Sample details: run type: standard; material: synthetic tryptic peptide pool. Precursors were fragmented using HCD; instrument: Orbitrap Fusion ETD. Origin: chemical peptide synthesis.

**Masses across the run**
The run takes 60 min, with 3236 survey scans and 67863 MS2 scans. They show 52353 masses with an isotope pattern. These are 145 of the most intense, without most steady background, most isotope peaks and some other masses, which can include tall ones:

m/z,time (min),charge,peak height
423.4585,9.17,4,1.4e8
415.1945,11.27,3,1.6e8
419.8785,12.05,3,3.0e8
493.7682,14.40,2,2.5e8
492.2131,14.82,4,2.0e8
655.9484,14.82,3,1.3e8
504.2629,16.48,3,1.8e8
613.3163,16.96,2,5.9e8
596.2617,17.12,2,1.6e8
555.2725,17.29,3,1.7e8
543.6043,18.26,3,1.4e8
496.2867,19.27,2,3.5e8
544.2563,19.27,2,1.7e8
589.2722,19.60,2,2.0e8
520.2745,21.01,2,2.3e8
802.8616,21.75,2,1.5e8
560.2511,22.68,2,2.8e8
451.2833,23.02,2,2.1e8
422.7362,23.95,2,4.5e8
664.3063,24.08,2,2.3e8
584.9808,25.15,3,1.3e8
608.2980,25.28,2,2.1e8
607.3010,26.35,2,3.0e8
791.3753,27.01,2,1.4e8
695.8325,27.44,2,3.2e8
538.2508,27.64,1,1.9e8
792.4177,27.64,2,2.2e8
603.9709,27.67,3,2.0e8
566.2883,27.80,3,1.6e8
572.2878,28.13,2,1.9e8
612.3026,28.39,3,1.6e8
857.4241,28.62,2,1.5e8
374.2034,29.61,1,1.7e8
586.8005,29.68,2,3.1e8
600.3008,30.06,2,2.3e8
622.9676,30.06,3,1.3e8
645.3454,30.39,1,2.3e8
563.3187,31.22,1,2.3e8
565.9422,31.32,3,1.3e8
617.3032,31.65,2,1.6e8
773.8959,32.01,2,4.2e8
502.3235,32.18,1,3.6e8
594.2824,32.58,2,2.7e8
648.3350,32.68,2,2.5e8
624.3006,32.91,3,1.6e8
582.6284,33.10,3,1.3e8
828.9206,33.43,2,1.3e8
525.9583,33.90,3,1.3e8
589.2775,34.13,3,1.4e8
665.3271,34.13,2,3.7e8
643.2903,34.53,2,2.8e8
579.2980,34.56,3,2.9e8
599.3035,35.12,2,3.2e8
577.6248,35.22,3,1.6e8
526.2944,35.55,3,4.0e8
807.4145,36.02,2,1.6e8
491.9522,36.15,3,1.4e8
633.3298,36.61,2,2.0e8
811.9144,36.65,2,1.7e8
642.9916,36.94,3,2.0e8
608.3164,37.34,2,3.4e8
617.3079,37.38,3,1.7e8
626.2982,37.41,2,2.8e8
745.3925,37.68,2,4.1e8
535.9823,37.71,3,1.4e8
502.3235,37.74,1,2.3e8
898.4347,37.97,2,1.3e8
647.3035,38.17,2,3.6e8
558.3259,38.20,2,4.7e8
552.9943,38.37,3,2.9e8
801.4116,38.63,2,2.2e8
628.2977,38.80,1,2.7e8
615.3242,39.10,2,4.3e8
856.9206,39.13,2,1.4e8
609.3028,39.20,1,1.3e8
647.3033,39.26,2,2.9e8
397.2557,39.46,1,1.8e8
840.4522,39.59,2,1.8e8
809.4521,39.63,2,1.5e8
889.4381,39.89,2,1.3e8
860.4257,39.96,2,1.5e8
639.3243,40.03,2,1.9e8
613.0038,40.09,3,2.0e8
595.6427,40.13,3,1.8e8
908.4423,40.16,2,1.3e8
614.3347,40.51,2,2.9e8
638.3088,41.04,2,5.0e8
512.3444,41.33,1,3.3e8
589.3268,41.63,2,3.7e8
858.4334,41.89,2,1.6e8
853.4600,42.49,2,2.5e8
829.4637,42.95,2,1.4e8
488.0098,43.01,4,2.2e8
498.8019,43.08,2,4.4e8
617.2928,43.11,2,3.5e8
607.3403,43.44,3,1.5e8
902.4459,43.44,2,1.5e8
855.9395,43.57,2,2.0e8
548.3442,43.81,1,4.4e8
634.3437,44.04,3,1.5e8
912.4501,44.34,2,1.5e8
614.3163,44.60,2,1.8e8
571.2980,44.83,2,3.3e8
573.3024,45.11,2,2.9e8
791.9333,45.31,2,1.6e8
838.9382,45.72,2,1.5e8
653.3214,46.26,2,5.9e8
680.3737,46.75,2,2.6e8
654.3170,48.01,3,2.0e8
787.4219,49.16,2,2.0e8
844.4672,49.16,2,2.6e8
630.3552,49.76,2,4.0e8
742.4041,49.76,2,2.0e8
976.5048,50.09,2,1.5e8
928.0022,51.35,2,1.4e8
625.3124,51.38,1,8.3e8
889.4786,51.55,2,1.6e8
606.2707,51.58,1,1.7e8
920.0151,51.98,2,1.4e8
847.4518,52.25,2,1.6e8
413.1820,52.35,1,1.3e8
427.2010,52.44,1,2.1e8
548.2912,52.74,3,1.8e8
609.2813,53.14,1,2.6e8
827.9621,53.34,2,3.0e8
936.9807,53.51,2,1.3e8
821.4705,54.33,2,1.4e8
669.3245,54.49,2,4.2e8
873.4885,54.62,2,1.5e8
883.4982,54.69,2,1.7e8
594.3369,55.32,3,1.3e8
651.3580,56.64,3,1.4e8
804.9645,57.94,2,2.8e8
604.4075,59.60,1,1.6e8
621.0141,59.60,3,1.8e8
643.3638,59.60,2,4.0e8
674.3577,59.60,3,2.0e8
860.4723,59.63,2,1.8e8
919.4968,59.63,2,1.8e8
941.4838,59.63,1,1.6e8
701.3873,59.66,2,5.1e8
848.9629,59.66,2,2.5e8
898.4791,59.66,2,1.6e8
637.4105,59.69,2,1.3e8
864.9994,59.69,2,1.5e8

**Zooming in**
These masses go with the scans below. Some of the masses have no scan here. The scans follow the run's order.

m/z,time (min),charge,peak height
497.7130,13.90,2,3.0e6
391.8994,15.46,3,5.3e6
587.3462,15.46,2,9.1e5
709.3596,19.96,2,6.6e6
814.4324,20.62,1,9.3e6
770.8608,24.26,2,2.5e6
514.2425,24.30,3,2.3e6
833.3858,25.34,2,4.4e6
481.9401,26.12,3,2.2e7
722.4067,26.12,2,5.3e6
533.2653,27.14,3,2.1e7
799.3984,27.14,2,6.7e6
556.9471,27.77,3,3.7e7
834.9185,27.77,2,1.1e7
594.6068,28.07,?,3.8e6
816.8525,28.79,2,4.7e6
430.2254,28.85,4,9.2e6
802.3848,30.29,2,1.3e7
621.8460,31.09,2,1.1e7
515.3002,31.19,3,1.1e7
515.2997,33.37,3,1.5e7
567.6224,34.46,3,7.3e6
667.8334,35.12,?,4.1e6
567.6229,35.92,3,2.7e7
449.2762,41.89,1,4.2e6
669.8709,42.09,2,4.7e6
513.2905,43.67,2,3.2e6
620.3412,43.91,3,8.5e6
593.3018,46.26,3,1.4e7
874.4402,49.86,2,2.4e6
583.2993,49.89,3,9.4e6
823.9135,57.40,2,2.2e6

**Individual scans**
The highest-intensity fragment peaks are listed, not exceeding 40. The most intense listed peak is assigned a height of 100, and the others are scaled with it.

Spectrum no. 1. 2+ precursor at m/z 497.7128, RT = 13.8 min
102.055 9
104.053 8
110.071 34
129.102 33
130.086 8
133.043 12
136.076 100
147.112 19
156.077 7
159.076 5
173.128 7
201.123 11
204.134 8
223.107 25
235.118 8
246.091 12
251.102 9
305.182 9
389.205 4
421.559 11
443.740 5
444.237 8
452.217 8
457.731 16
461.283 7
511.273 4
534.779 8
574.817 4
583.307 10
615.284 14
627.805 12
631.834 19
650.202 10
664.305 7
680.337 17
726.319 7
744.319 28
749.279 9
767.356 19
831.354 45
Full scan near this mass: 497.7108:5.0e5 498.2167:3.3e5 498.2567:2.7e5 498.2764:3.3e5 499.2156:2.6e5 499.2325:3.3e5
Putative IDs: {"YSEYM(+15.99)TGK": 0.99}
Ion assignments: 147.11 y1 | 204.13 y2 | 305.18 y3 | 452.22 y4 | 615.28 y5 | 744.32 y6 | 831.35 y7 | 251.10 b2 | 129.10 y1-H2O | 130.09 y1-NH3 | 726.32 y6-H2O | 767.36 y7-CH4SO | 223.11 a2 | 159.08 int. TG | 102.06 imm E | 104.05 imm M | 136.08 imm Y

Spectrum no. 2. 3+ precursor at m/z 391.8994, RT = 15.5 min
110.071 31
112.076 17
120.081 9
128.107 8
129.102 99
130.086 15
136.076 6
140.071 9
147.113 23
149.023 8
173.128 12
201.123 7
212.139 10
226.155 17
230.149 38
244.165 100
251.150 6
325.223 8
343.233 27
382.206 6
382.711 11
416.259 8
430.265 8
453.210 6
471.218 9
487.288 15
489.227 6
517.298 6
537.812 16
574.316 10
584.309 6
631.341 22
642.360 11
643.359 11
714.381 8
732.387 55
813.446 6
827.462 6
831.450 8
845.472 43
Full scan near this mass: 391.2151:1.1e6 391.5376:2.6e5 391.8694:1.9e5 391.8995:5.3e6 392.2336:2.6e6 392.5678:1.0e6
Putative IDs: {"VTKITGGSSVPK": 0.99}
Ion assignments: 147.11 y1 | 244.17 y2 | 343.23 y3 | 430.27 y4 | 517.30 y5 | 574.32 y6 | 631.34 y7 | 732.39 y8 | 845.47 y9 | 487.29 y10 2+ | 537.81 y11 2+ | 201.12 b2 | 831.45 b9 | 129.10 y1-H2O | 130.09 y1-NH3 | 226.16 y2-H2O | 325.22 y3-H2O | 714.38 y8-H2O | 827.46 y9-H2O | 813.45 b9-H2O | 173.13 a2 | 212.14 int. TK-H2O | 230.15 int. TK

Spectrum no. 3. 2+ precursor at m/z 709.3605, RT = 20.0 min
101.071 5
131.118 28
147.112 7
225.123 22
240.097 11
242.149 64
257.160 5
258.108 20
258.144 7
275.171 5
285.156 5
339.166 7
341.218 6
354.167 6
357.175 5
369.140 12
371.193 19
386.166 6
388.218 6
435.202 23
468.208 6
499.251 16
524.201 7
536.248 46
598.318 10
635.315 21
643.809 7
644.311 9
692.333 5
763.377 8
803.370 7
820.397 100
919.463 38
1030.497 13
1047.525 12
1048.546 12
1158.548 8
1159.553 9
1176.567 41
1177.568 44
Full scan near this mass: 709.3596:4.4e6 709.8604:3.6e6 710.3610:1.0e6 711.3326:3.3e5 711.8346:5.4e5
Putative IDs: {"LQEQVGQVTC(+57.02)QK": 0.99}
Ion assignments: 147.11 y1 | 275.17 y2 | 435.20 y3 | 536.25 y4 | 635.32 y5 | 763.38 y6 | 820.40 y7 | 919.46 y8 | 1047.53 y9 | 1176.57 y10 | 242.15 b2 | 371.19 b3 | 499.25 b4 | 598.32 b5 | 257.16 y2-H2O | 258.14 y2-NH3 | 803.37 y7-NH3 | 1030.50 y9-NH3 | 1158.55 y10-H2O | 643.81 y11-H2O 2+ | 225.12 b2-NH3 | 354.17 b3-NH3 | 240.10 int. QE-H2O | 258.11 int. QE | 285.16 int. QVG | 339.17 int. EQV-H2O | 357.18 int. EQV | 386.17 int. QEQ | 101.07 imm Q | 644.31 y11-H2O 2+ 13C | 1048.55 y9 13C | 1159.55 y10-H2O 13C | 1177.57 y10 13C

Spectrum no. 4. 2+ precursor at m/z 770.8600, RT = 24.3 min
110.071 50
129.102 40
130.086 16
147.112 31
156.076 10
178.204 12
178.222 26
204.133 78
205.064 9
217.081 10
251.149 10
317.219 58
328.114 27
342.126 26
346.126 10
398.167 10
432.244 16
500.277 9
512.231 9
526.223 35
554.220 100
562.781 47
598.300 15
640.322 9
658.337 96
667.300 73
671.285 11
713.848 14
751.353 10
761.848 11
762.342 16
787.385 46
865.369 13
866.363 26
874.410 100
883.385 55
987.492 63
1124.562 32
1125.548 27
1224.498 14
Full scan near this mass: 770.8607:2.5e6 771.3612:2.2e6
Putative IDs: {"DTEAHISEPEDLGK": 0.99}
Ion assignments: 147.11 y1 | 204.13 y2 | 317.22 y3 | 432.24 y4 | 658.34 y6 | 787.39 y7 | 874.41 y8 | 987.49 y9 | 1124.56 y10 | 562.78 y10 2+ | 598.30 y11 2+ | 217.08 b2 | 346.13 b3 | 554.22 b5 | 667.30 b6 | 883.39 b8 | 1224.50 b11 | 129.10 y1-H2O | 130.09 y1-NH3 | 640.32 y6-H2O | 328.11 b3-H2O | 865.37 b8-H2O | 526.22 a5 | 761.85 precursor-H2O 2+ | 762.34 precursor-NH3 2+ | 251.15 int. HI | 342.13 int. PED | 512.23 int. PEDLG | 110.07 imm H | 1125.55 y10 13C

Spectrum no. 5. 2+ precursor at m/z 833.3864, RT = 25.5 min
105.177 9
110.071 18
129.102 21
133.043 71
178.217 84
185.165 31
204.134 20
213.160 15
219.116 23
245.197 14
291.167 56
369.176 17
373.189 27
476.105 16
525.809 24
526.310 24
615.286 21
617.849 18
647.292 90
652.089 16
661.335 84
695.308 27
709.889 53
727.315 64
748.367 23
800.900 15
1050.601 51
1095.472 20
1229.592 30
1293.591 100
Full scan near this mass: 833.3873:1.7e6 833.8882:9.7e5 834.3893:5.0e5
Putative IDs: {"IVC(+57.02)PTAM(+15.99)ESPC(+57.02)ISGK": 0.99}
Ion assignments: 204.13 y2 | 291.17 y3 | 661.34 y6 | 748.37 y7 | 1095.47 y10 | 1293.59 y12 | 647.29 y12 2+ | 727.32 y13 2+ | 213.16 b2 | 373.19 b3 | 129.10 y1-H2O | 1229.59 y12-CH4SO | 695.31 y13-CH4SO 2+ | 185.17 a2 | 133.04 imm C(cam)

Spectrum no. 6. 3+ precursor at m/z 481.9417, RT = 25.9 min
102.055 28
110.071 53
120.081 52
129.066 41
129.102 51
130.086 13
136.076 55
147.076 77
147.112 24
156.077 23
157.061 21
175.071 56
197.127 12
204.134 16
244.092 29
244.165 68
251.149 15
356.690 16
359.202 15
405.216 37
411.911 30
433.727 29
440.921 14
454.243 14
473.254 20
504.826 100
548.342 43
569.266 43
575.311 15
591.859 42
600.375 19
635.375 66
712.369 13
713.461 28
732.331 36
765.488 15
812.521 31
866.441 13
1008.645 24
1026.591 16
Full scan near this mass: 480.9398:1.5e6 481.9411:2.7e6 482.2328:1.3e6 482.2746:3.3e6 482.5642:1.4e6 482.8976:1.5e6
Putative IDs: {"SSSSSPVVLKEVPK": 0.99}
Ion assignments: 147.11 y1 | 244.17 y2 | 600.38 y5 | 713.46 y6 | 812.52 y7 | 1008.65 y9 | 504.83 y9 2+ | 548.34 y10 2+ | 591.86 y11 2+ | 635.38 y12 2+ | 175.07 b2 | 129.10 y1-H2O | 130.09 y1-NH3 | 157.06 b2-H2O | 244.09 b3-H2O | 147.08 a2 | 197.13 int. PV | 102.06 imm E

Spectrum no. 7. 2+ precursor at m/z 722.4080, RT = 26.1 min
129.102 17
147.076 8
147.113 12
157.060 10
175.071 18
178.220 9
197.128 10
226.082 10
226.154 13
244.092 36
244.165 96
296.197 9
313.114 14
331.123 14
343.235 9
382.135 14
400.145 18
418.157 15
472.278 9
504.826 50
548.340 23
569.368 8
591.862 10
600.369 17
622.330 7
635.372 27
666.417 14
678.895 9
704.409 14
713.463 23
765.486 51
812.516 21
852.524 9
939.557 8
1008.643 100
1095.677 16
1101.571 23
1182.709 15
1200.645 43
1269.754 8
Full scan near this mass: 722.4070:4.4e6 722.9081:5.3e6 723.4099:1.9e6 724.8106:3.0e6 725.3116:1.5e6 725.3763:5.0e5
The same neutral mass as scan 6, at another charge and at about the same time. Shared peaks include that scan's y5, y6, y7, y9, y9 2+, y10 2+, y11 2+ and y12 2+.
Putative IDs: {"SSSSSPVVLKEVPK": 0.99}
Ion assignments: 147.11 y1 | 244.17 y2 | 343.24 y3 | 472.28 y4 | 600.37 y5 | 713.46 y6 | 812.52 y7 | 1008.64 y9 | 504.83 y9 2+ | 1095.68 y10 | 548.34 y10 2+ | 1182.71 y11 | 591.86 y11 2+ | 1269.75 y12 | 635.37 y12 2+ | 678.90 y13 2+ | 175.07 b2 | 1101.57 b11 | 1200.65 b12 | 129.10 y1-H2O | 226.15 y2-H2O | 157.06 b2-H2O | 244.09 b3-H2O | 331.12 b4-H2O | 418.16 b5-H2O | 147.08 a2 | 197.13 int. PV | 296.20 int. PVV | 666.42 int. PVVLKE

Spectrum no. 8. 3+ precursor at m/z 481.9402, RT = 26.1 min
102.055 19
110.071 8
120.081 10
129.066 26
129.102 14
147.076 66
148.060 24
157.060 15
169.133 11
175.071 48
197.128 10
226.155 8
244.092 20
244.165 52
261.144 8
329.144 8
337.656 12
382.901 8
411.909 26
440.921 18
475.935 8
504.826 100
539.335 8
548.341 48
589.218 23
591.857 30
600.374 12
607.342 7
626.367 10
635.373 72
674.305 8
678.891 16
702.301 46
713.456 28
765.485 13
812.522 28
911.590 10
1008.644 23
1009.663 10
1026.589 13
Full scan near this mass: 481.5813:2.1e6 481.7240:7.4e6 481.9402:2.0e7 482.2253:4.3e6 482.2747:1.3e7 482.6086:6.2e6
The same neutral mass as scan 7, at another charge and at about the same time. The peaks in common include that scan's y6, y7, y9, y9 2+, y10 2+, y11 2+, y12 2+ and y13 2+.
Putative IDs: {"SSSSSPVVLKEVPK": 0.99}
Ion assignments: 244.17 y2 | 600.37 y5 | 713.46 y6 | 812.52 y7 | 911.59 y8 | 1008.64 y9 | 504.83 y9 2+ | 548.34 y10 2+ | 591.86 y11 2+ | 635.37 y12 2+ | 678.89 y13 2+ | 175.07 b2 | 129.10 y1-H2O | 226.16 y2-H2O | 539.34 y10-H2O 2+ | 626.37 y12-H2O 2+ | 157.06 b2-H2O | 244.09 b3-H2O | 147.08 a2 | 475.94 precursor-H2O 3+ | 169.13 int. PV-CO | 197.13 int. PV | 102.06 imm E | 1009.66 y9 13C

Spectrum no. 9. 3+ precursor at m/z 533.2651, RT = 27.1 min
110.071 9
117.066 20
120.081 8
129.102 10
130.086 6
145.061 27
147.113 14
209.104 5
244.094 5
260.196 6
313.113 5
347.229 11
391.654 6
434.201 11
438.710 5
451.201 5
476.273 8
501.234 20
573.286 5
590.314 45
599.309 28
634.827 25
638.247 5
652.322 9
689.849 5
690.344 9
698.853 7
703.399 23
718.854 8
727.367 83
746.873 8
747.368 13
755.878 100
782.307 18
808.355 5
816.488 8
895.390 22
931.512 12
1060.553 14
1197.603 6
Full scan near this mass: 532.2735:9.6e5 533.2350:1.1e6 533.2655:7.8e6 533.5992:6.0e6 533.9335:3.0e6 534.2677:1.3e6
Putative IDs: {"SGGQAHEDLLNESIK": 0.99}
Ion assignments: 147.11 y1 | 260.20 y2 | 347.23 y3 | 476.27 y4 | 590.31 y5 | 703.40 y6 | 816.49 y7 | 931.51 y8 | 1060.55 y9 | 1197.60 y10 | 599.31 y10 2+ | 634.83 y11 2+ | 698.85 y12 2+ | 727.37 y13 2+ | 755.88 y14 2+ | 145.06 b2 | 782.31 b8 | 391.65 b8 2+ | 895.39 b9 | 129.10 y1-H2O | 130.09 y1-NH3 | 573.29 y5-NH3 | 689.85 y12-H2O 2+ | 690.34 y12-NH3 2+ | 718.85 y13-NH3 2+ | 746.87 y14-H2O 2+ | 747.37 y14-NH3 2+ | 313.11 b4-NH3 | 117.07 a2 | 209.10 int. AH | 244.09 int. NE | 110.07 imm H

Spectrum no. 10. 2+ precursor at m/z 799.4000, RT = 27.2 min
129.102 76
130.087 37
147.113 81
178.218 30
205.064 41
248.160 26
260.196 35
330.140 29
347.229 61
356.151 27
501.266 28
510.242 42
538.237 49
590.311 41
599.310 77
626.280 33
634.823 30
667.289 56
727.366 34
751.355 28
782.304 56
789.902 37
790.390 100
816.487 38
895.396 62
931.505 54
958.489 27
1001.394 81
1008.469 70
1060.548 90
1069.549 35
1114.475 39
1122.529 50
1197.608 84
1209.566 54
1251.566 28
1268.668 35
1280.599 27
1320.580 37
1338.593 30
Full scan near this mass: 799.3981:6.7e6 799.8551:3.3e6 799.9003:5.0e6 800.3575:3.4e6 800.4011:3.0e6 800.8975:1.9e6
Same neutral mass as scan 9, at another charge and at about the same time. Shared peaks include that scan's y5, y7, y8, y9, y10, y10 2+, y11 2+ and y13 2+.
Putative IDs: {"SGGQAHEDLLNESIK": 0.90}
Ion assignments: 147.11 y1 | 260.20 y2 | 347.23 y3 | 590.31 y5 | 816.49 y7 | 931.51 y8 | 1060.55 y9 | 1197.61 y10 | 599.31 y10 2+ | 1268.67 y11 | 634.82 y11 2+ | 727.37 y13 2+ | 330.14 b4 | 538.24 b6 | 667.29 b7 | 782.30 b8 | 895.40 b9 | 1008.47 b10 | 1122.53 b11 | 1251.57 b12 | 626.28 b12 2+ | 1338.59 b13 | 129.10 y1-H2O | 130.09 y1-NH3 | 1320.58 b13-H2O | 510.24 a6 | 790.39 precursor-H2O 2+

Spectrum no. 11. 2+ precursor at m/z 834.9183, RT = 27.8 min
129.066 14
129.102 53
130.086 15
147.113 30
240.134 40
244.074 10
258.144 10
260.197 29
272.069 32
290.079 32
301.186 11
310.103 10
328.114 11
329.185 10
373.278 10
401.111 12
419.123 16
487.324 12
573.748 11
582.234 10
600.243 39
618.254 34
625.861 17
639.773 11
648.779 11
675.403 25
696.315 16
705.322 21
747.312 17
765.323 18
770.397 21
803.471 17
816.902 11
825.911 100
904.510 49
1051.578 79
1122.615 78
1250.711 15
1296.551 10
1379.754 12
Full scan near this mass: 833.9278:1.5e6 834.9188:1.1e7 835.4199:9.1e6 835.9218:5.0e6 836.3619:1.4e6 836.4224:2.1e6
Putative IDs: {"EC(+57.02)EKAFTQSTNLIK": 0.99}
Ion assignments: 147.11 y1 | 260.20 y2 | 373.28 y3 | 487.32 y4 | 675.40 y6 | 904.51 y8 | 1051.58 y9 | 1122.62 y10 | 1250.71 y11 | 625.86 y11 2+ | 1379.75 y12 | 770.40 y13 2+ | 290.08 b2 | 419.12 b3 | 618.25 b5 | 765.32 b6 | 1296.55 b11 | 648.78 b11 2+ | 705.32 b12 2+ | 129.10 y1-H2O | 130.09 y1-NH3 | 272.07 b2-H2O | 401.11 b3-H2O | 600.24 b5-H2O | 747.31 b6-H2O | 639.77 b11-H2O 2+ | 696.32 b12-H2O 2+ | 825.91 precursor-H2O 2+ | 240.13 int. EK-H2O | 258.14 int. EK | 329.19 int. EKA

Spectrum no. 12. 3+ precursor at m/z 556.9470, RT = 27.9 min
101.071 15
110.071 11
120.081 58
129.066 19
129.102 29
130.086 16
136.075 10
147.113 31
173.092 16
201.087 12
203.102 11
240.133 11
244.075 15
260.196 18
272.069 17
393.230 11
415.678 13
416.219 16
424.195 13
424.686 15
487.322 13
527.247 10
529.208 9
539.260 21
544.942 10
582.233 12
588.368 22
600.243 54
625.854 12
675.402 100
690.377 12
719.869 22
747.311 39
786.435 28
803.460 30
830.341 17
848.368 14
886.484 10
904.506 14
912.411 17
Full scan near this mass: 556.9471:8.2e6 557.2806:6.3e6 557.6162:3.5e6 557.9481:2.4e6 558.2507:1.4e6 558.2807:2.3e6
The same neutral mass as scan 11, at another charge and at about the same time. Shared peaks include scan 11's y1, y2, y4, y6, y8 and y11 2+.
Putative IDs: {"EC(+57.02)EKAFTQSTNLIK": 0.99}
Ion assignments: 147.11 y1 | 260.20 y2 | 487.32 y4 | 588.37 y5 | 675.40 y6 | 803.46 y7 | 904.51 y8 | 625.85 y11 2+ | 690.38 y12 2+ | 129.10 y1-H2O | 130.09 y1-NH3 | 786.44 y7-NH3 | 393.23 y7-H2O 2+ | 272.07 b2-H2O | 529.21 b4-H2O | 600.24 b5-H2O | 747.31 b6-H2O | 424.69 b7-H2O 2+ | 416.22 int. STNL | 101.07 imm Q | 120.08 imm F

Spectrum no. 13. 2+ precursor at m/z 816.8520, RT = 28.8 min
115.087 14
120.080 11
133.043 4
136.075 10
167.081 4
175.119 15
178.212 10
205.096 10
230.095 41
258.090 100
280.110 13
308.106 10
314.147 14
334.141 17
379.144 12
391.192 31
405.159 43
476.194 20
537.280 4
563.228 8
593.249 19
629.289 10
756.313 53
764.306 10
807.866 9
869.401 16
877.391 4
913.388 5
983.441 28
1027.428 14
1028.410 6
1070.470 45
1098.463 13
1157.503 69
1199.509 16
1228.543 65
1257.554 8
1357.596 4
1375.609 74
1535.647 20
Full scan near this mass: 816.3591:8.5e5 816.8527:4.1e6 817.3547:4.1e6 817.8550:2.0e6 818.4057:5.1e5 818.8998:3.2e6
Putative IDs: {"PC(+57.02)FASSNIYSDSER": 0.99}
Ion assignments: 175.12 y1 | 391.19 y3 | 593.25 y5 | 756.31 y6 | 869.40 y7 | 983.44 y8 | 1070.47 y9 | 1157.50 y10 | 1228.54 y11 | 1375.61 y12 | 1535.65 y13 | 258.09 b2 | 405.16 b3 | 476.19 b4 | 563.23 b5 | 764.31 b7 | 877.39 b8 | 1357.60 y12-H2O | 230.10 a2 | 280.11 int. C(+57.02)F-CO | 308.11 int. C(+57.02)F | 379.14 int. C(+57.02)FA | 120.08 imm F | 133.04 imm C(cam) | 136.08 imm Y

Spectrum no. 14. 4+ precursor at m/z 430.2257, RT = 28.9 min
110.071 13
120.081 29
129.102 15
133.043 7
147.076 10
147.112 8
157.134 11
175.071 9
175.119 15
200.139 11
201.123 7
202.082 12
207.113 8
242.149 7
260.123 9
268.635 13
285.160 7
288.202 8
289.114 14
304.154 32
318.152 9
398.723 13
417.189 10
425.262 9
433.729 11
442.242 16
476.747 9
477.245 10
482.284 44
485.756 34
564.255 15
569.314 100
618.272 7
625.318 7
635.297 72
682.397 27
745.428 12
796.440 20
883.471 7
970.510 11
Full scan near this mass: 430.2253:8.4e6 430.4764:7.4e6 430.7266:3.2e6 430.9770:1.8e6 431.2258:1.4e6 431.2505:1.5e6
Putative IDs: {"C(+57.02)GKAFAISSNLSGHLR": 0.99}
Ion assignments: 175.12 y1 | 288.20 y2 | 425.26 y3 | 482.28 y4 | 569.31 y5 | 285.16 y5 2+ | 682.40 y6 | 796.44 y7 | 398.72 y7 2+ | 883.47 y8 | 442.24 y8 2+ | 970.51 y9 | 485.76 y9 2+ | 417.19 b4 | 564.26 b5 | 635.30 b6 | 318.15 b6 2+ | 433.73 y8-NH3 2+ | 476.75 y9-H2O 2+ | 477.25 y9-NH3 2+ | 618.27 b6-NH3 | 133.04 a1 | 147.08 int. SS-CO | 175.07 int. SS | 200.14 int. KA | 201.12 int. IS | 202.08 int. SN | 289.11 int. SSN | 110.07 imm H | 120.08 imm F

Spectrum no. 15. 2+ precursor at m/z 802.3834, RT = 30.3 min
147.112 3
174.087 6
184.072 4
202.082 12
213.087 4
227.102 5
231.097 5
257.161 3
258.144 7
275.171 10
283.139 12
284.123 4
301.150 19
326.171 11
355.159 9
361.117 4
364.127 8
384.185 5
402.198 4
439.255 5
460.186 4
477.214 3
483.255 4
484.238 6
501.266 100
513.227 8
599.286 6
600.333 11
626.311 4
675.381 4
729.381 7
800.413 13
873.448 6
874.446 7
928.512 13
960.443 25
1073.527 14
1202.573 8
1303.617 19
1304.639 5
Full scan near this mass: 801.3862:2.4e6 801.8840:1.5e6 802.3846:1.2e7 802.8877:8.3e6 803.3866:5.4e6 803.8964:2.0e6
Putative IDs: {"NSVTELC(+57.02)AEVPEQK": 0.99}
Ion assignments: 147.11 y1 | 275.17 y2 | 501.27 y4 | 600.33 y5 | 729.38 y6 | 800.41 y7 | 960.44 y8 | 1073.53 y9 | 1202.57 y10 | 1303.62 y11 | 202.08 b2 | 301.15 b3 | 402.20 b4 | 257.16 y2-H2O | 258.14 y2-NH3 | 483.26 y4-H2O | 484.24 y4-NH3 | 184.07 b2-H2O | 283.14 b3-H2O | 284.12 b3-NH3 | 384.19 b4-H2O | 513.23 b5-H2O | 626.31 b6-H2O | 174.09 a2 | 213.09 int. TE-H2O | 227.10 int. PE | 231.10 int. TE | 326.17 int. EVP | 355.16 int. PEQ | 361.12 int. C(+57.02)AE | 460.19 int. C(+57.02)AEV | 1304.64 y11 13C

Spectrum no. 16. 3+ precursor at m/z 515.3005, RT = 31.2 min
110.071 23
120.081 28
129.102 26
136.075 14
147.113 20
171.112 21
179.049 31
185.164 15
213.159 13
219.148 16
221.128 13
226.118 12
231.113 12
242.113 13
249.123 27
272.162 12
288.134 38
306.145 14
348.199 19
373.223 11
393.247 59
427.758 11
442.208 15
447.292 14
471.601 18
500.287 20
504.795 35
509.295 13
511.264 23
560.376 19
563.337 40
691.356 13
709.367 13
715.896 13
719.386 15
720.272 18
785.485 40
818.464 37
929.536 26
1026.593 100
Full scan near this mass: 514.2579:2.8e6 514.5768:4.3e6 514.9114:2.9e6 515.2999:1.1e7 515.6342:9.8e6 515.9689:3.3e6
Putative IDs: {"GITFVPGSPQLTAKK": 0.99}
Ion assignments: 147.11 y1 | 447.29 y4 | 560.38 y5 | 785.49 y7 | 393.25 y7 2+ | 929.54 y9 | 1026.59 y10 | 563.34 y11 2+ | 171.11 b2 | 272.16 b3 | 129.10 y1-H2O | 427.76 y8-H2O 2+ | 504.80 y10-H2O 2+ | 500.29 b5-H2O | 509.30 precursor-H2O 3+ | 221.13 int. TF-CO | 226.12 int. PQ | 231.11 int. TF-H2O | 242.11 int. PGS | 249.12 int. TF | 120.08 imm F

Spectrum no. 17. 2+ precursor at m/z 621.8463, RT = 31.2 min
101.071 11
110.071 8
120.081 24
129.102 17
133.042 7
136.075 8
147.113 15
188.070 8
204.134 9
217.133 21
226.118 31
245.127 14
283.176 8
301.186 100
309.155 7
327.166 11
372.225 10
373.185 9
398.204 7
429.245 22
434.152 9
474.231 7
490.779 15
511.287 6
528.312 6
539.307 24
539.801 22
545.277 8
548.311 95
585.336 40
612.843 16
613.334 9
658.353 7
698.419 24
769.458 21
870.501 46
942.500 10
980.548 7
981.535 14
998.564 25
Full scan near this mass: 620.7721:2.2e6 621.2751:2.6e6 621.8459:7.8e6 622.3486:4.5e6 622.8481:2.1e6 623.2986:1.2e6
Putative IDs: {"FPQTAIGVGAPGK": 0.99}
Ion assignments: 147.11 y1 | 204.13 y2 | 301.19 y3 | 372.23 y4 | 429.25 y5 | 528.31 y6 | 585.34 y7 | 698.42 y8 | 769.46 y9 | 870.50 y10 | 998.56 y11 | 548.31 y12 2+ | 245.13 b2 | 373.19 b3 | 474.23 b4 | 545.28 b5 | 658.35 b6 | 942.50 b10 | 129.10 y1-H2O | 283.18 y3-H2O | 511.29 y6-NH3 | 980.55 y11-H2O | 981.54 y11-NH3 | 490.78 y11-H2O 2+ | 539.31 y12-H2O 2+ | 539.80 y12-NH3 2+ | 217.13 a2 | 612.84 precursor-H2O 2+ | 613.33 precursor-NH3 2+ | 226.12 int. PQ | 309.16 int. PQT-H2O | 327.17 int. PQT | 398.20 int. PQTA | 101.07 imm Q | 120.08 imm F

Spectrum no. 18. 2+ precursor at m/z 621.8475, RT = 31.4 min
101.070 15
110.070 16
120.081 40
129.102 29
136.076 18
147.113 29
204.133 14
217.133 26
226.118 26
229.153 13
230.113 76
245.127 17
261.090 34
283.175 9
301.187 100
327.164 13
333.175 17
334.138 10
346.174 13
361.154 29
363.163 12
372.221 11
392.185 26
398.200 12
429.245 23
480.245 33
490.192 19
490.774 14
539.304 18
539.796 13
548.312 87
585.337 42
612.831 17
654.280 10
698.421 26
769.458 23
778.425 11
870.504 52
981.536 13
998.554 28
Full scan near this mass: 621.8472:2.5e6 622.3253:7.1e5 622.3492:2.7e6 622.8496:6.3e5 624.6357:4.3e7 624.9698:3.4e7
Same precursor as scan 17 and at about the same time. The peaks in common include scan 17's y4, y5, y7, y8, y9, y10, y11 and y12 2+.
Putative IDs: {"FPQTAIGVGAPGK": 0.99}
Ion assignments: 147.11 y1 | 204.13 y2 | 301.19 y3 | 372.22 y4 | 429.25 y5 | 585.34 y7 | 698.42 y8 | 769.46 y9 | 870.50 y10 | 998.55 y11 | 548.31 y12 2+ | 245.13 b2 | 129.10 y1-H2O | 283.18 y3-H2O | 981.54 y11-NH3 | 490.77 y11-H2O 2+ | 539.30 y12-H2O 2+ | 539.80 y12-NH3 2+ | 217.13 a2 | 612.83 precursor-H2O 2+ | 226.12 int. PQ | 230.11 int. QT | 327.16 int. PQT | 398.20 int. PQTA | 101.07 imm Q | 120.08 imm F

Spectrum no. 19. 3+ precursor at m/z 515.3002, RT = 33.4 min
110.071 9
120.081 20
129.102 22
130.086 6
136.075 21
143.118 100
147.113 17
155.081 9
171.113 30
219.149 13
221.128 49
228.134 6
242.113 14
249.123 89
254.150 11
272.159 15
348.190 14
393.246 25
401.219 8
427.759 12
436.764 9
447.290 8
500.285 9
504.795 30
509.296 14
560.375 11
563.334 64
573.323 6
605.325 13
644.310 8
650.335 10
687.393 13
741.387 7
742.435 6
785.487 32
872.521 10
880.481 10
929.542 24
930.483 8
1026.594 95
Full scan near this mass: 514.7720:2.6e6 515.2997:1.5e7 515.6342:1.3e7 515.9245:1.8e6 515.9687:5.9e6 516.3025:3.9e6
The same precursor as scan 16, but 2 min later. The peaks in common include that scan's y1, y4, y5, y7, y7 2+, y9, y10 and y11 2+.
Putative IDs: {"GITFVPGSPQLTAKK": 0.99}
Ion assignments: 147.11 y1 | 447.29 y4 | 560.38 y5 | 785.49 y7 | 393.25 y7 2+ | 872.52 y8 | 436.76 y8 2+ | 929.54 y9 | 1026.59 y10 | 563.33 y11 2+ | 687.39 y13 2+ | 171.11 b2 | 272.16 b3 | 129.10 y1-H2O | 130.09 y1-NH3 | 427.76 y8-H2O 2+ | 504.80 y10-H2O 2+ | 254.15 b3-H2O | 401.22 b4-H2O | 500.29 b5-H2O | 741.39 b8-H2O | 143.12 a2 | 509.30 precursor-H2O 3+ | 155.08 int. PG | 221.13 int. TF-CO | 242.11 int. PGS | 249.12 int. TF | 348.19 int. TFV | 120.08 imm F

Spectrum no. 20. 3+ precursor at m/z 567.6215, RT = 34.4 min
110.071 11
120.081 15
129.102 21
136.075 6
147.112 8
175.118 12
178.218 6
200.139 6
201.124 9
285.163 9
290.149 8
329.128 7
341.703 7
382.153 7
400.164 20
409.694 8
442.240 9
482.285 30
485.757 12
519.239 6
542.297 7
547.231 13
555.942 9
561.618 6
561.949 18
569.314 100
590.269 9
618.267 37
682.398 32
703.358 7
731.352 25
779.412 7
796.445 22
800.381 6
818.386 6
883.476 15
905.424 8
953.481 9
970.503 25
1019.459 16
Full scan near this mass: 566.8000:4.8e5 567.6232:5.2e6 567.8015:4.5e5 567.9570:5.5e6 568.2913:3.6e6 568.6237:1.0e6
Against scan 14, this peptide measures about 17.03 Da lighter. Recurring here: scan 14's y5, y5 2+, y6, y7, y8, y8 2+, y9 and y9 2+. Moved by the same mass: scan 14's b4 to 400.16, b5 to 547.23, b6 to 618.27.
Putative IDs: {"C(+39.99)GKAFAISSNLSGHLR": 0.70}
Ion assignments: 175.12 y1 | 482.29 y4 | 569.31 y5 | 285.16 y5 2+ | 682.40 y6 | 341.70 y6 2+ | 796.45 y7 | 883.48 y8 | 442.24 y8 2+ | 970.50 y9 | 485.76 y9 2+ | 542.30 y10 2+ | 329.13 b3 | 400.16 b4 | 547.23 b5 | 618.27 b6 | 731.35 b7 | 818.39 b8 | 409.69 b8 2+ | 905.42 b9 | 1019.46 b10 | 953.48 y9-NH3 | 382.15 b4-H2O | 800.38 b8-H2O | 519.24 a5 | 590.27 a6 | 703.36 a7 | 561.62 precursor-H2O 3+ | 561.95 precursor-NH3 3+ | 200.14 int. KA | 201.12 int. IS | 290.15 int. AFA | 110.07 imm H | 120.08 imm F

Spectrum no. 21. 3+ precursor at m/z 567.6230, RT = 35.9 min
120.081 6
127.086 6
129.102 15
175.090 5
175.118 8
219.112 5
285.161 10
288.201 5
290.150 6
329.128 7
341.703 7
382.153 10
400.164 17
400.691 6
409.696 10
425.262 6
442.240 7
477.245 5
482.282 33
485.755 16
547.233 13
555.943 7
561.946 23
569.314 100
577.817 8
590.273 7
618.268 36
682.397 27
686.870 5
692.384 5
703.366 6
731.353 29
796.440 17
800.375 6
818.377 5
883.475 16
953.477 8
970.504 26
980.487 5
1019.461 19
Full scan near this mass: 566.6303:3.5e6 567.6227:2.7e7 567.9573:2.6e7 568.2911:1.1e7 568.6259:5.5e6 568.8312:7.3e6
Against scan 14, the neutral mass is about 17.03 Da lighter. The peaks in common include scan 14's y5, y5 2+, y6, y7, y8, y8 2+, y9 and y9 2+. Shifted by that mass: scan 14's b4 to 400.16, b5 to 547.23, b6 to 618.27.
Putative IDs: {"C(+39.99)GKAFAISSNLSGHLR": 0.70}
Ion assignments: 175.12 y1 | 288.20 y2 | 425.26 y3 | 482.28 y4 | 569.31 y5 | 285.16 y5 2+ | 682.40 y6 | 341.70 y6 2+ | 796.44 y7 | 883.48 y8 | 442.24 y8 2+ | 970.50 y9 | 485.76 y9 2+ | 577.82 y11 2+ | 686.87 y13 2+ | 329.13 b3 | 400.16 b4 | 547.23 b5 | 618.27 b6 | 731.35 b7 | 818.38 b8 | 409.70 b8 2+ | 1019.46 b10 | 953.48 y9-NH3 | 477.25 y9-NH3 2+ | 382.15 b4-H2O | 800.38 b8-H2O | 400.69 b8-H2O 2+ | 590.27 a6 | 703.37 a7 | 561.95 precursor-NH3 3+ | 219.11 int. AF | 290.15 int. AFA | 120.08 imm F

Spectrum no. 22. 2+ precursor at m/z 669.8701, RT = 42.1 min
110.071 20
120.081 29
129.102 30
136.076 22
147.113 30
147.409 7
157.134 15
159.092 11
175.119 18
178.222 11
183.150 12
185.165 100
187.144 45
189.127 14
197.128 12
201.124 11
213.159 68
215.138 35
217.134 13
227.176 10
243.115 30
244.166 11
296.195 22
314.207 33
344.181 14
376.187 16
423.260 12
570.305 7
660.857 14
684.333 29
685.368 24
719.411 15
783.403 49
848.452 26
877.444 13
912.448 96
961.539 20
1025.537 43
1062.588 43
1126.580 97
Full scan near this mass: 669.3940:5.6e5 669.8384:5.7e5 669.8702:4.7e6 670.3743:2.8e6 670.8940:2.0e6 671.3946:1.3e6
Putative IDs: {"VLTLEVNM(+15.99)YIK": 0.99}
Ion assignments: 147.11 y1 | 423.26 y3 | 684.33 y5 | 783.40 y6 | 912.45 y7 | 1025.54 y8 | 1126.58 y9 | 213.16 b2 | 314.21 b3 | 129.10 y1-H2O | 719.41 y6-CH4SO | 848.45 y7-CH4SO | 961.54 y8-CH4SO | 1062.59 y9-CH4SO | 296.20 b3-H2O | 185.17 a2 | 660.86 precursor-H2O 2+ | 187.14 int. LT-CO | 197.13 int. LT-H2O | 215.14 int. LT | 344.18 int. TLE | 136.08 imm Y

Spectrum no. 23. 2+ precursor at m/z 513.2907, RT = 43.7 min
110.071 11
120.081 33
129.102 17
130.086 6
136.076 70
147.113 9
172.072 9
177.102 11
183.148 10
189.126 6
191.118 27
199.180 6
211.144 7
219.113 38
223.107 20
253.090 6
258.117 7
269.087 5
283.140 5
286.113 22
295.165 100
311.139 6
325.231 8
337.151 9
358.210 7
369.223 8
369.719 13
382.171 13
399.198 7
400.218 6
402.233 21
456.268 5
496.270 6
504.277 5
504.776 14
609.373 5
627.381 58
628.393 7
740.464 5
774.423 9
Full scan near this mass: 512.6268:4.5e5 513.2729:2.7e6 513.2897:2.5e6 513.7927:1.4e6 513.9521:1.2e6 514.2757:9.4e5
Putative IDs: {"NGNIPKPASK": 0.99}
Ion assignments: 147.11 y1 | 402.23 y4 | 627.38 y6 | 740.46 y7 | 456.27 y9 2+ | 172.07 b2 | 286.11 b3 | 399.20 b4 | 129.10 y1-H2O | 130.09 y1-NH3 | 609.37 y6-H2O | 269.09 b3-NH3 | 382.17 b4-NH3 | 774.42 b8-H2O | 258.12 a3 | 504.78 precursor-NH3 2+ | 628.39 y6 13C

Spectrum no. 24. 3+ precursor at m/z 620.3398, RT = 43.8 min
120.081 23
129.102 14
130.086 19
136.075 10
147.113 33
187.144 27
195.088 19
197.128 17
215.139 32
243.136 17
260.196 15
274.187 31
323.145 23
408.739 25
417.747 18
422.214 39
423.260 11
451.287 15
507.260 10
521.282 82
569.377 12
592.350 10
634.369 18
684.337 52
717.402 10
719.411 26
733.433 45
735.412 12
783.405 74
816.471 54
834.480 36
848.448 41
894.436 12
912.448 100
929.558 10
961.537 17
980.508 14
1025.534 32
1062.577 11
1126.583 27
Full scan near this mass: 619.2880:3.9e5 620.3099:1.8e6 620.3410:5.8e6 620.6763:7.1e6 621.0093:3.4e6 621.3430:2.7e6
Relative to scan 22, the neutral mass is about 520.27 Da heavier. The peaks in common include that scan's y1, y3, y5, y6, y7, y8 and y9. Moved by the same mass: that scan's b2 to 733.43 (b7 here), b3 to 834.48 (b8 here).
Putative IDs: {"GHQVVVLTLEVNM(+15.99)YIK": 0.98}
Ion assignments: 147.11 y1 | 260.20 y2 | 423.26 y3 | 684.34 y5 | 783.41 y6 | 912.45 y7 | 1025.53 y8 | 1126.58 y9 | 719.41 y12 2+ | 195.09 b2 | 323.15 b3 | 422.21 b4 | 521.28 b5 | 733.43 b7 | 834.48 b8 | 417.75 b8 2+ | 129.10 y1-H2O | 130.09 y1-NH3 | 894.44 y7-H2O | 961.54 y8-CH4SO | 1062.58 y9-CH4SO | 816.47 b8-H2O | 408.74 b8-H2O 2+ | 929.56 b9-H2O | 848.45 b15-NH3 2+ | 187.14 int. LT-CO | 197.13 int. LT-H2O | 215.14 int. LT | 243.14 int. LE | 136.08 imm Y

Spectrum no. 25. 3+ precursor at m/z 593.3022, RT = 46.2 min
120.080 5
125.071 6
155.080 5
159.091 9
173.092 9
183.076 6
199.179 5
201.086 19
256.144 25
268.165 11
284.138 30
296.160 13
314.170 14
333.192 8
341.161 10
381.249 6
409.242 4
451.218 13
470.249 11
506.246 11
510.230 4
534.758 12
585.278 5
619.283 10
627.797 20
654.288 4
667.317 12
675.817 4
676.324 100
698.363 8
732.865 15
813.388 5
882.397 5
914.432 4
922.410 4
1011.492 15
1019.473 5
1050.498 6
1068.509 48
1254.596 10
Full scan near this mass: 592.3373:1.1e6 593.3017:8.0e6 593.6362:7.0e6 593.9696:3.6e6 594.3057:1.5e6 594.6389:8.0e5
Putative IDs: {"EAILPWGPTDIDHWK": 0.99}
Ion assignments: 333.19 y2 | 470.25 y3 | 585.28 y4 | 698.36 y5 | 813.39 y6 | 914.43 y7 | 1011.49 y8 | 506.25 y8 2+ | 1068.51 y9 | 534.76 y9 2+ | 1254.60 y10 | 627.80 y10 2+ | 676.32 y11 2+ | 732.87 y12 2+ | 201.09 b2 | 314.17 b3 | 284.14 y4-H2O 2+ | 1050.50 y9-H2O | 619.28 y10-NH3 2+ | 667.32 y11-H2O 2+ | 183.08 b2-H2O | 296.16 b3-H2O | 409.24 b4-H2O | 173.09 a2 | 155.08 int. GP | 341.16 int. PWG | 654.29 int. PWGPTD | 159.09 imm W

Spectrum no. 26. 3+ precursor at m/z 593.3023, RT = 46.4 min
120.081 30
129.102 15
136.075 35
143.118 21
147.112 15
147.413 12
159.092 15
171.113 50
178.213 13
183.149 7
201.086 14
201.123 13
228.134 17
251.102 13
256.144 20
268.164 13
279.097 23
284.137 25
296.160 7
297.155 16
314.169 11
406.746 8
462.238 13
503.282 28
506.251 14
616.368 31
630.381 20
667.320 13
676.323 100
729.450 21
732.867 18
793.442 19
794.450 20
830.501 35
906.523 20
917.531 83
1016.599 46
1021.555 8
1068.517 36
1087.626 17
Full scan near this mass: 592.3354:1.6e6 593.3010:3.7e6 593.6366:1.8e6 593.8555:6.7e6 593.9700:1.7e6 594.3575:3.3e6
Same precursor as scan 25 and at about the same time. The peaks in common include that scan's b2, b3, y8 2+, y9, y11 2+ and y12 2+.
Putative IDs: {"EAILPWGPTDIDHWK": 0.90}
Ion assignments: 147.11 y1 | 506.25 y8 2+ | 1068.52 y9 | 676.32 y11 2+ | 732.87 y12 2+ | 201.09 b2 | 314.17 b3 | 129.10 y1-H2O | 284.14 y4-H2O 2+ | 667.32 y11-H2O 2+ | 296.16 b3-H2O | 159.09 imm W

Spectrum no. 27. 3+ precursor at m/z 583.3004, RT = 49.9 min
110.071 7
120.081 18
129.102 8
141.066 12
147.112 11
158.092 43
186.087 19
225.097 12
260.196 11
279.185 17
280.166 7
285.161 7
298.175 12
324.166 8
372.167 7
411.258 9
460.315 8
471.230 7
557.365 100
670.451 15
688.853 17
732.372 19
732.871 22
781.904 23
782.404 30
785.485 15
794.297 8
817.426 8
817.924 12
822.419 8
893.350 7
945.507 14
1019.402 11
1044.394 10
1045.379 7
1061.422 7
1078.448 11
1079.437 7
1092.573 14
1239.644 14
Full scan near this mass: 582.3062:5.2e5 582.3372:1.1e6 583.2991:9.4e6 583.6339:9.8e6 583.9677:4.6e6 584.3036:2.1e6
Putative IDs: {"NAVSHFFC(+57.02)DIPSLLK": 0.99}
Ion assignments: 147.11 y1 | 260.20 y2 | 460.32 y4 | 557.37 y5 | 279.19 y5 2+ | 670.45 y6 | 785.49 y7 | 945.51 y8 | 1092.57 y9 | 1239.64 y10 | 688.85 y11 2+ | 732.37 y12 2+ | 781.90 y13 2+ | 817.43 y14 2+ | 186.09 b2 | 1078.45 b9 | 129.10 y1-H2O | 1061.42 b9-NH3 | 158.09 a2 | 225.10 int. SH | 280.17 int. IPS-H2O | 298.18 int. IPS | 324.17 int. VSH | 372.17 int. SHF | 411.26 int. IPSL | 471.23 int. VSHF | 110.07 imm H | 120.08 imm F | 732.87 y12 2+ 13C | 782.40 y13 2+ 13C | 817.92 y14 2+ 13C | 1079.44 b9 13C

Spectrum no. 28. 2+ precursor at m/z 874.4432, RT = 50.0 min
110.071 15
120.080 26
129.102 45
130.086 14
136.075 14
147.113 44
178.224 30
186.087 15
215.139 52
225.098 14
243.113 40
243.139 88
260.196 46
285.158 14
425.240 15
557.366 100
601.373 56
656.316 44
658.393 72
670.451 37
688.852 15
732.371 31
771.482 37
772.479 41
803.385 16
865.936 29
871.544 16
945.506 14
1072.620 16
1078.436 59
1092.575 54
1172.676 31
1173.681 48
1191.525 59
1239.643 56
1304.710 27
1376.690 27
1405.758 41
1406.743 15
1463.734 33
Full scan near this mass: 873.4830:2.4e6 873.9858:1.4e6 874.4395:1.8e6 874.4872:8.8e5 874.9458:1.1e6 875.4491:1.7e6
The same neutral mass as scan 27, in a different charge state and at about the same time. Shared peaks include that scan's y2, y5, y6, y8, y9, y10, y11 2+ and y12 2+.
Putative IDs: {"NAVSHFFC(+57.02)DIPSLLK": 0.99}
Ion assignments: 147.11 y1 | 260.20 y2 | 557.37 y5 | 670.45 y6 | 945.51 y8 | 1092.58 y9 | 1239.64 y10 | 1376.69 y11 | 688.85 y11 2+ | 1463.73 y12 | 732.37 y12 2+ | 186.09 b2 | 285.16 b3 | 656.32 b6 | 803.39 b7 | 1078.44 b9 | 1191.53 b10 | 129.10 y1-H2O | 130.09 y1-NH3 | 865.94 precursor-NH3 2+ | 225.10 int. SH | 110.07 imm H | 120.08 imm F

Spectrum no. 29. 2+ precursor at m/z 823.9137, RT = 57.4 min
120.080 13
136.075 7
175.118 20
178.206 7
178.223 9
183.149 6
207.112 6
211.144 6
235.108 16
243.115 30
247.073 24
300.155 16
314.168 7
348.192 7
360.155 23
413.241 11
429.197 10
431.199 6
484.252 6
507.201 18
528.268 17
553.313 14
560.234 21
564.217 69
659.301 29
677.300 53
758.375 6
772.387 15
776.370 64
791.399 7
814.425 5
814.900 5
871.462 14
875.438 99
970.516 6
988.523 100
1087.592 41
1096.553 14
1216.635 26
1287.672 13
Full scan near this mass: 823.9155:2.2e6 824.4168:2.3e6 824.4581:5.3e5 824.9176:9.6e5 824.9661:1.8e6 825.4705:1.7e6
Putative IDs: {"MDLAEVIVVIGGC(+57.02)DR": 0.99}
Ion assignments: 175.12 y1 | 507.20 y4 | 564.22 y5 | 677.30 y6 | 776.37 y7 | 875.44 y8 | 988.52 y9 | 1087.59 y10 | 1216.64 y11 | 1287.67 y12 | 247.07 b2 | 360.16 b3 | 431.20 b4 | 560.23 b5 | 659.30 b6 | 772.39 b7 | 871.46 b8 | 970.52 b9 | 814.90 precursor-H2O 2+ | 300.16 int. DLA | 314.17 int. LAE | 413.24 int. LAEV | 429.20 int. DLAE

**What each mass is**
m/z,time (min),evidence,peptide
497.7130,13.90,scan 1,YSEYM(+15.99)TGK
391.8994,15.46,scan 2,VTKITGGSSVPK
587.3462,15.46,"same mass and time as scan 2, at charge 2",VTKITGGSSVPK
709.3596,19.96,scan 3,LQEQVGQVTC(+57.02)QK
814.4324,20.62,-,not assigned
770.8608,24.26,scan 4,DTEAHISEPEDLGK
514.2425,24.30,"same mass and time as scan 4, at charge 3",DTEAHISEPEDLGK
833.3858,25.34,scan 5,IVC(+57.02)PTAM(+15.99)ESPC(+57.02)ISGK
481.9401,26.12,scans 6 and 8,SSSSSPVVLKEVPK
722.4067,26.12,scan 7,SSSSSPVVLKEVPK
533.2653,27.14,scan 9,SGGQAHEDLLNESIK
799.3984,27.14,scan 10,SGGQAHEDLLNESIK
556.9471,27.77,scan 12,EC(+57.02)EKAFTQSTNLIK
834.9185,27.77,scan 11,EC(+57.02)EKAFTQSTNLIK
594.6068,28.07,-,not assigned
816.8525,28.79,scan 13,PC(+57.02)FASSNIYSDSER
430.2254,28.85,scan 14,C(+57.02)GKAFAISSNLSGHLR
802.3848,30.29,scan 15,NSVTELC(+57.02)AEVPEQK
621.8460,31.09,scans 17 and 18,FPQTAIGVGAPGK
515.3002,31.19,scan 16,GITFVPGSPQLTAKK
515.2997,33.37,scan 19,GITFVPGSPQLTAKK
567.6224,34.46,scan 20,C(+39.99)GKAFAISSNLSGHLR (uncertain)
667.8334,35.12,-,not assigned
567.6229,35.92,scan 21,C(+39.99)GKAFAISSNLSGHLR (uncertain)
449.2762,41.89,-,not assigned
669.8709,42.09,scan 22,VLTLEVNM(+15.99)YIK
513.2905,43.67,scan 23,NGNIPKPASK
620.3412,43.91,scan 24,GHQVVVLTLEVNM(+15.99)YIK
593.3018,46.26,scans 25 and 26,EAILPWGPTDIDHWK
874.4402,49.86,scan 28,NAVSHFFC(+57.02)DIPSLLK
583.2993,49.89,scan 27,NAVSHFFC(+57.02)DIPSLLK
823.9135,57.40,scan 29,MDLAEVIVVIGGC(+57.02)DR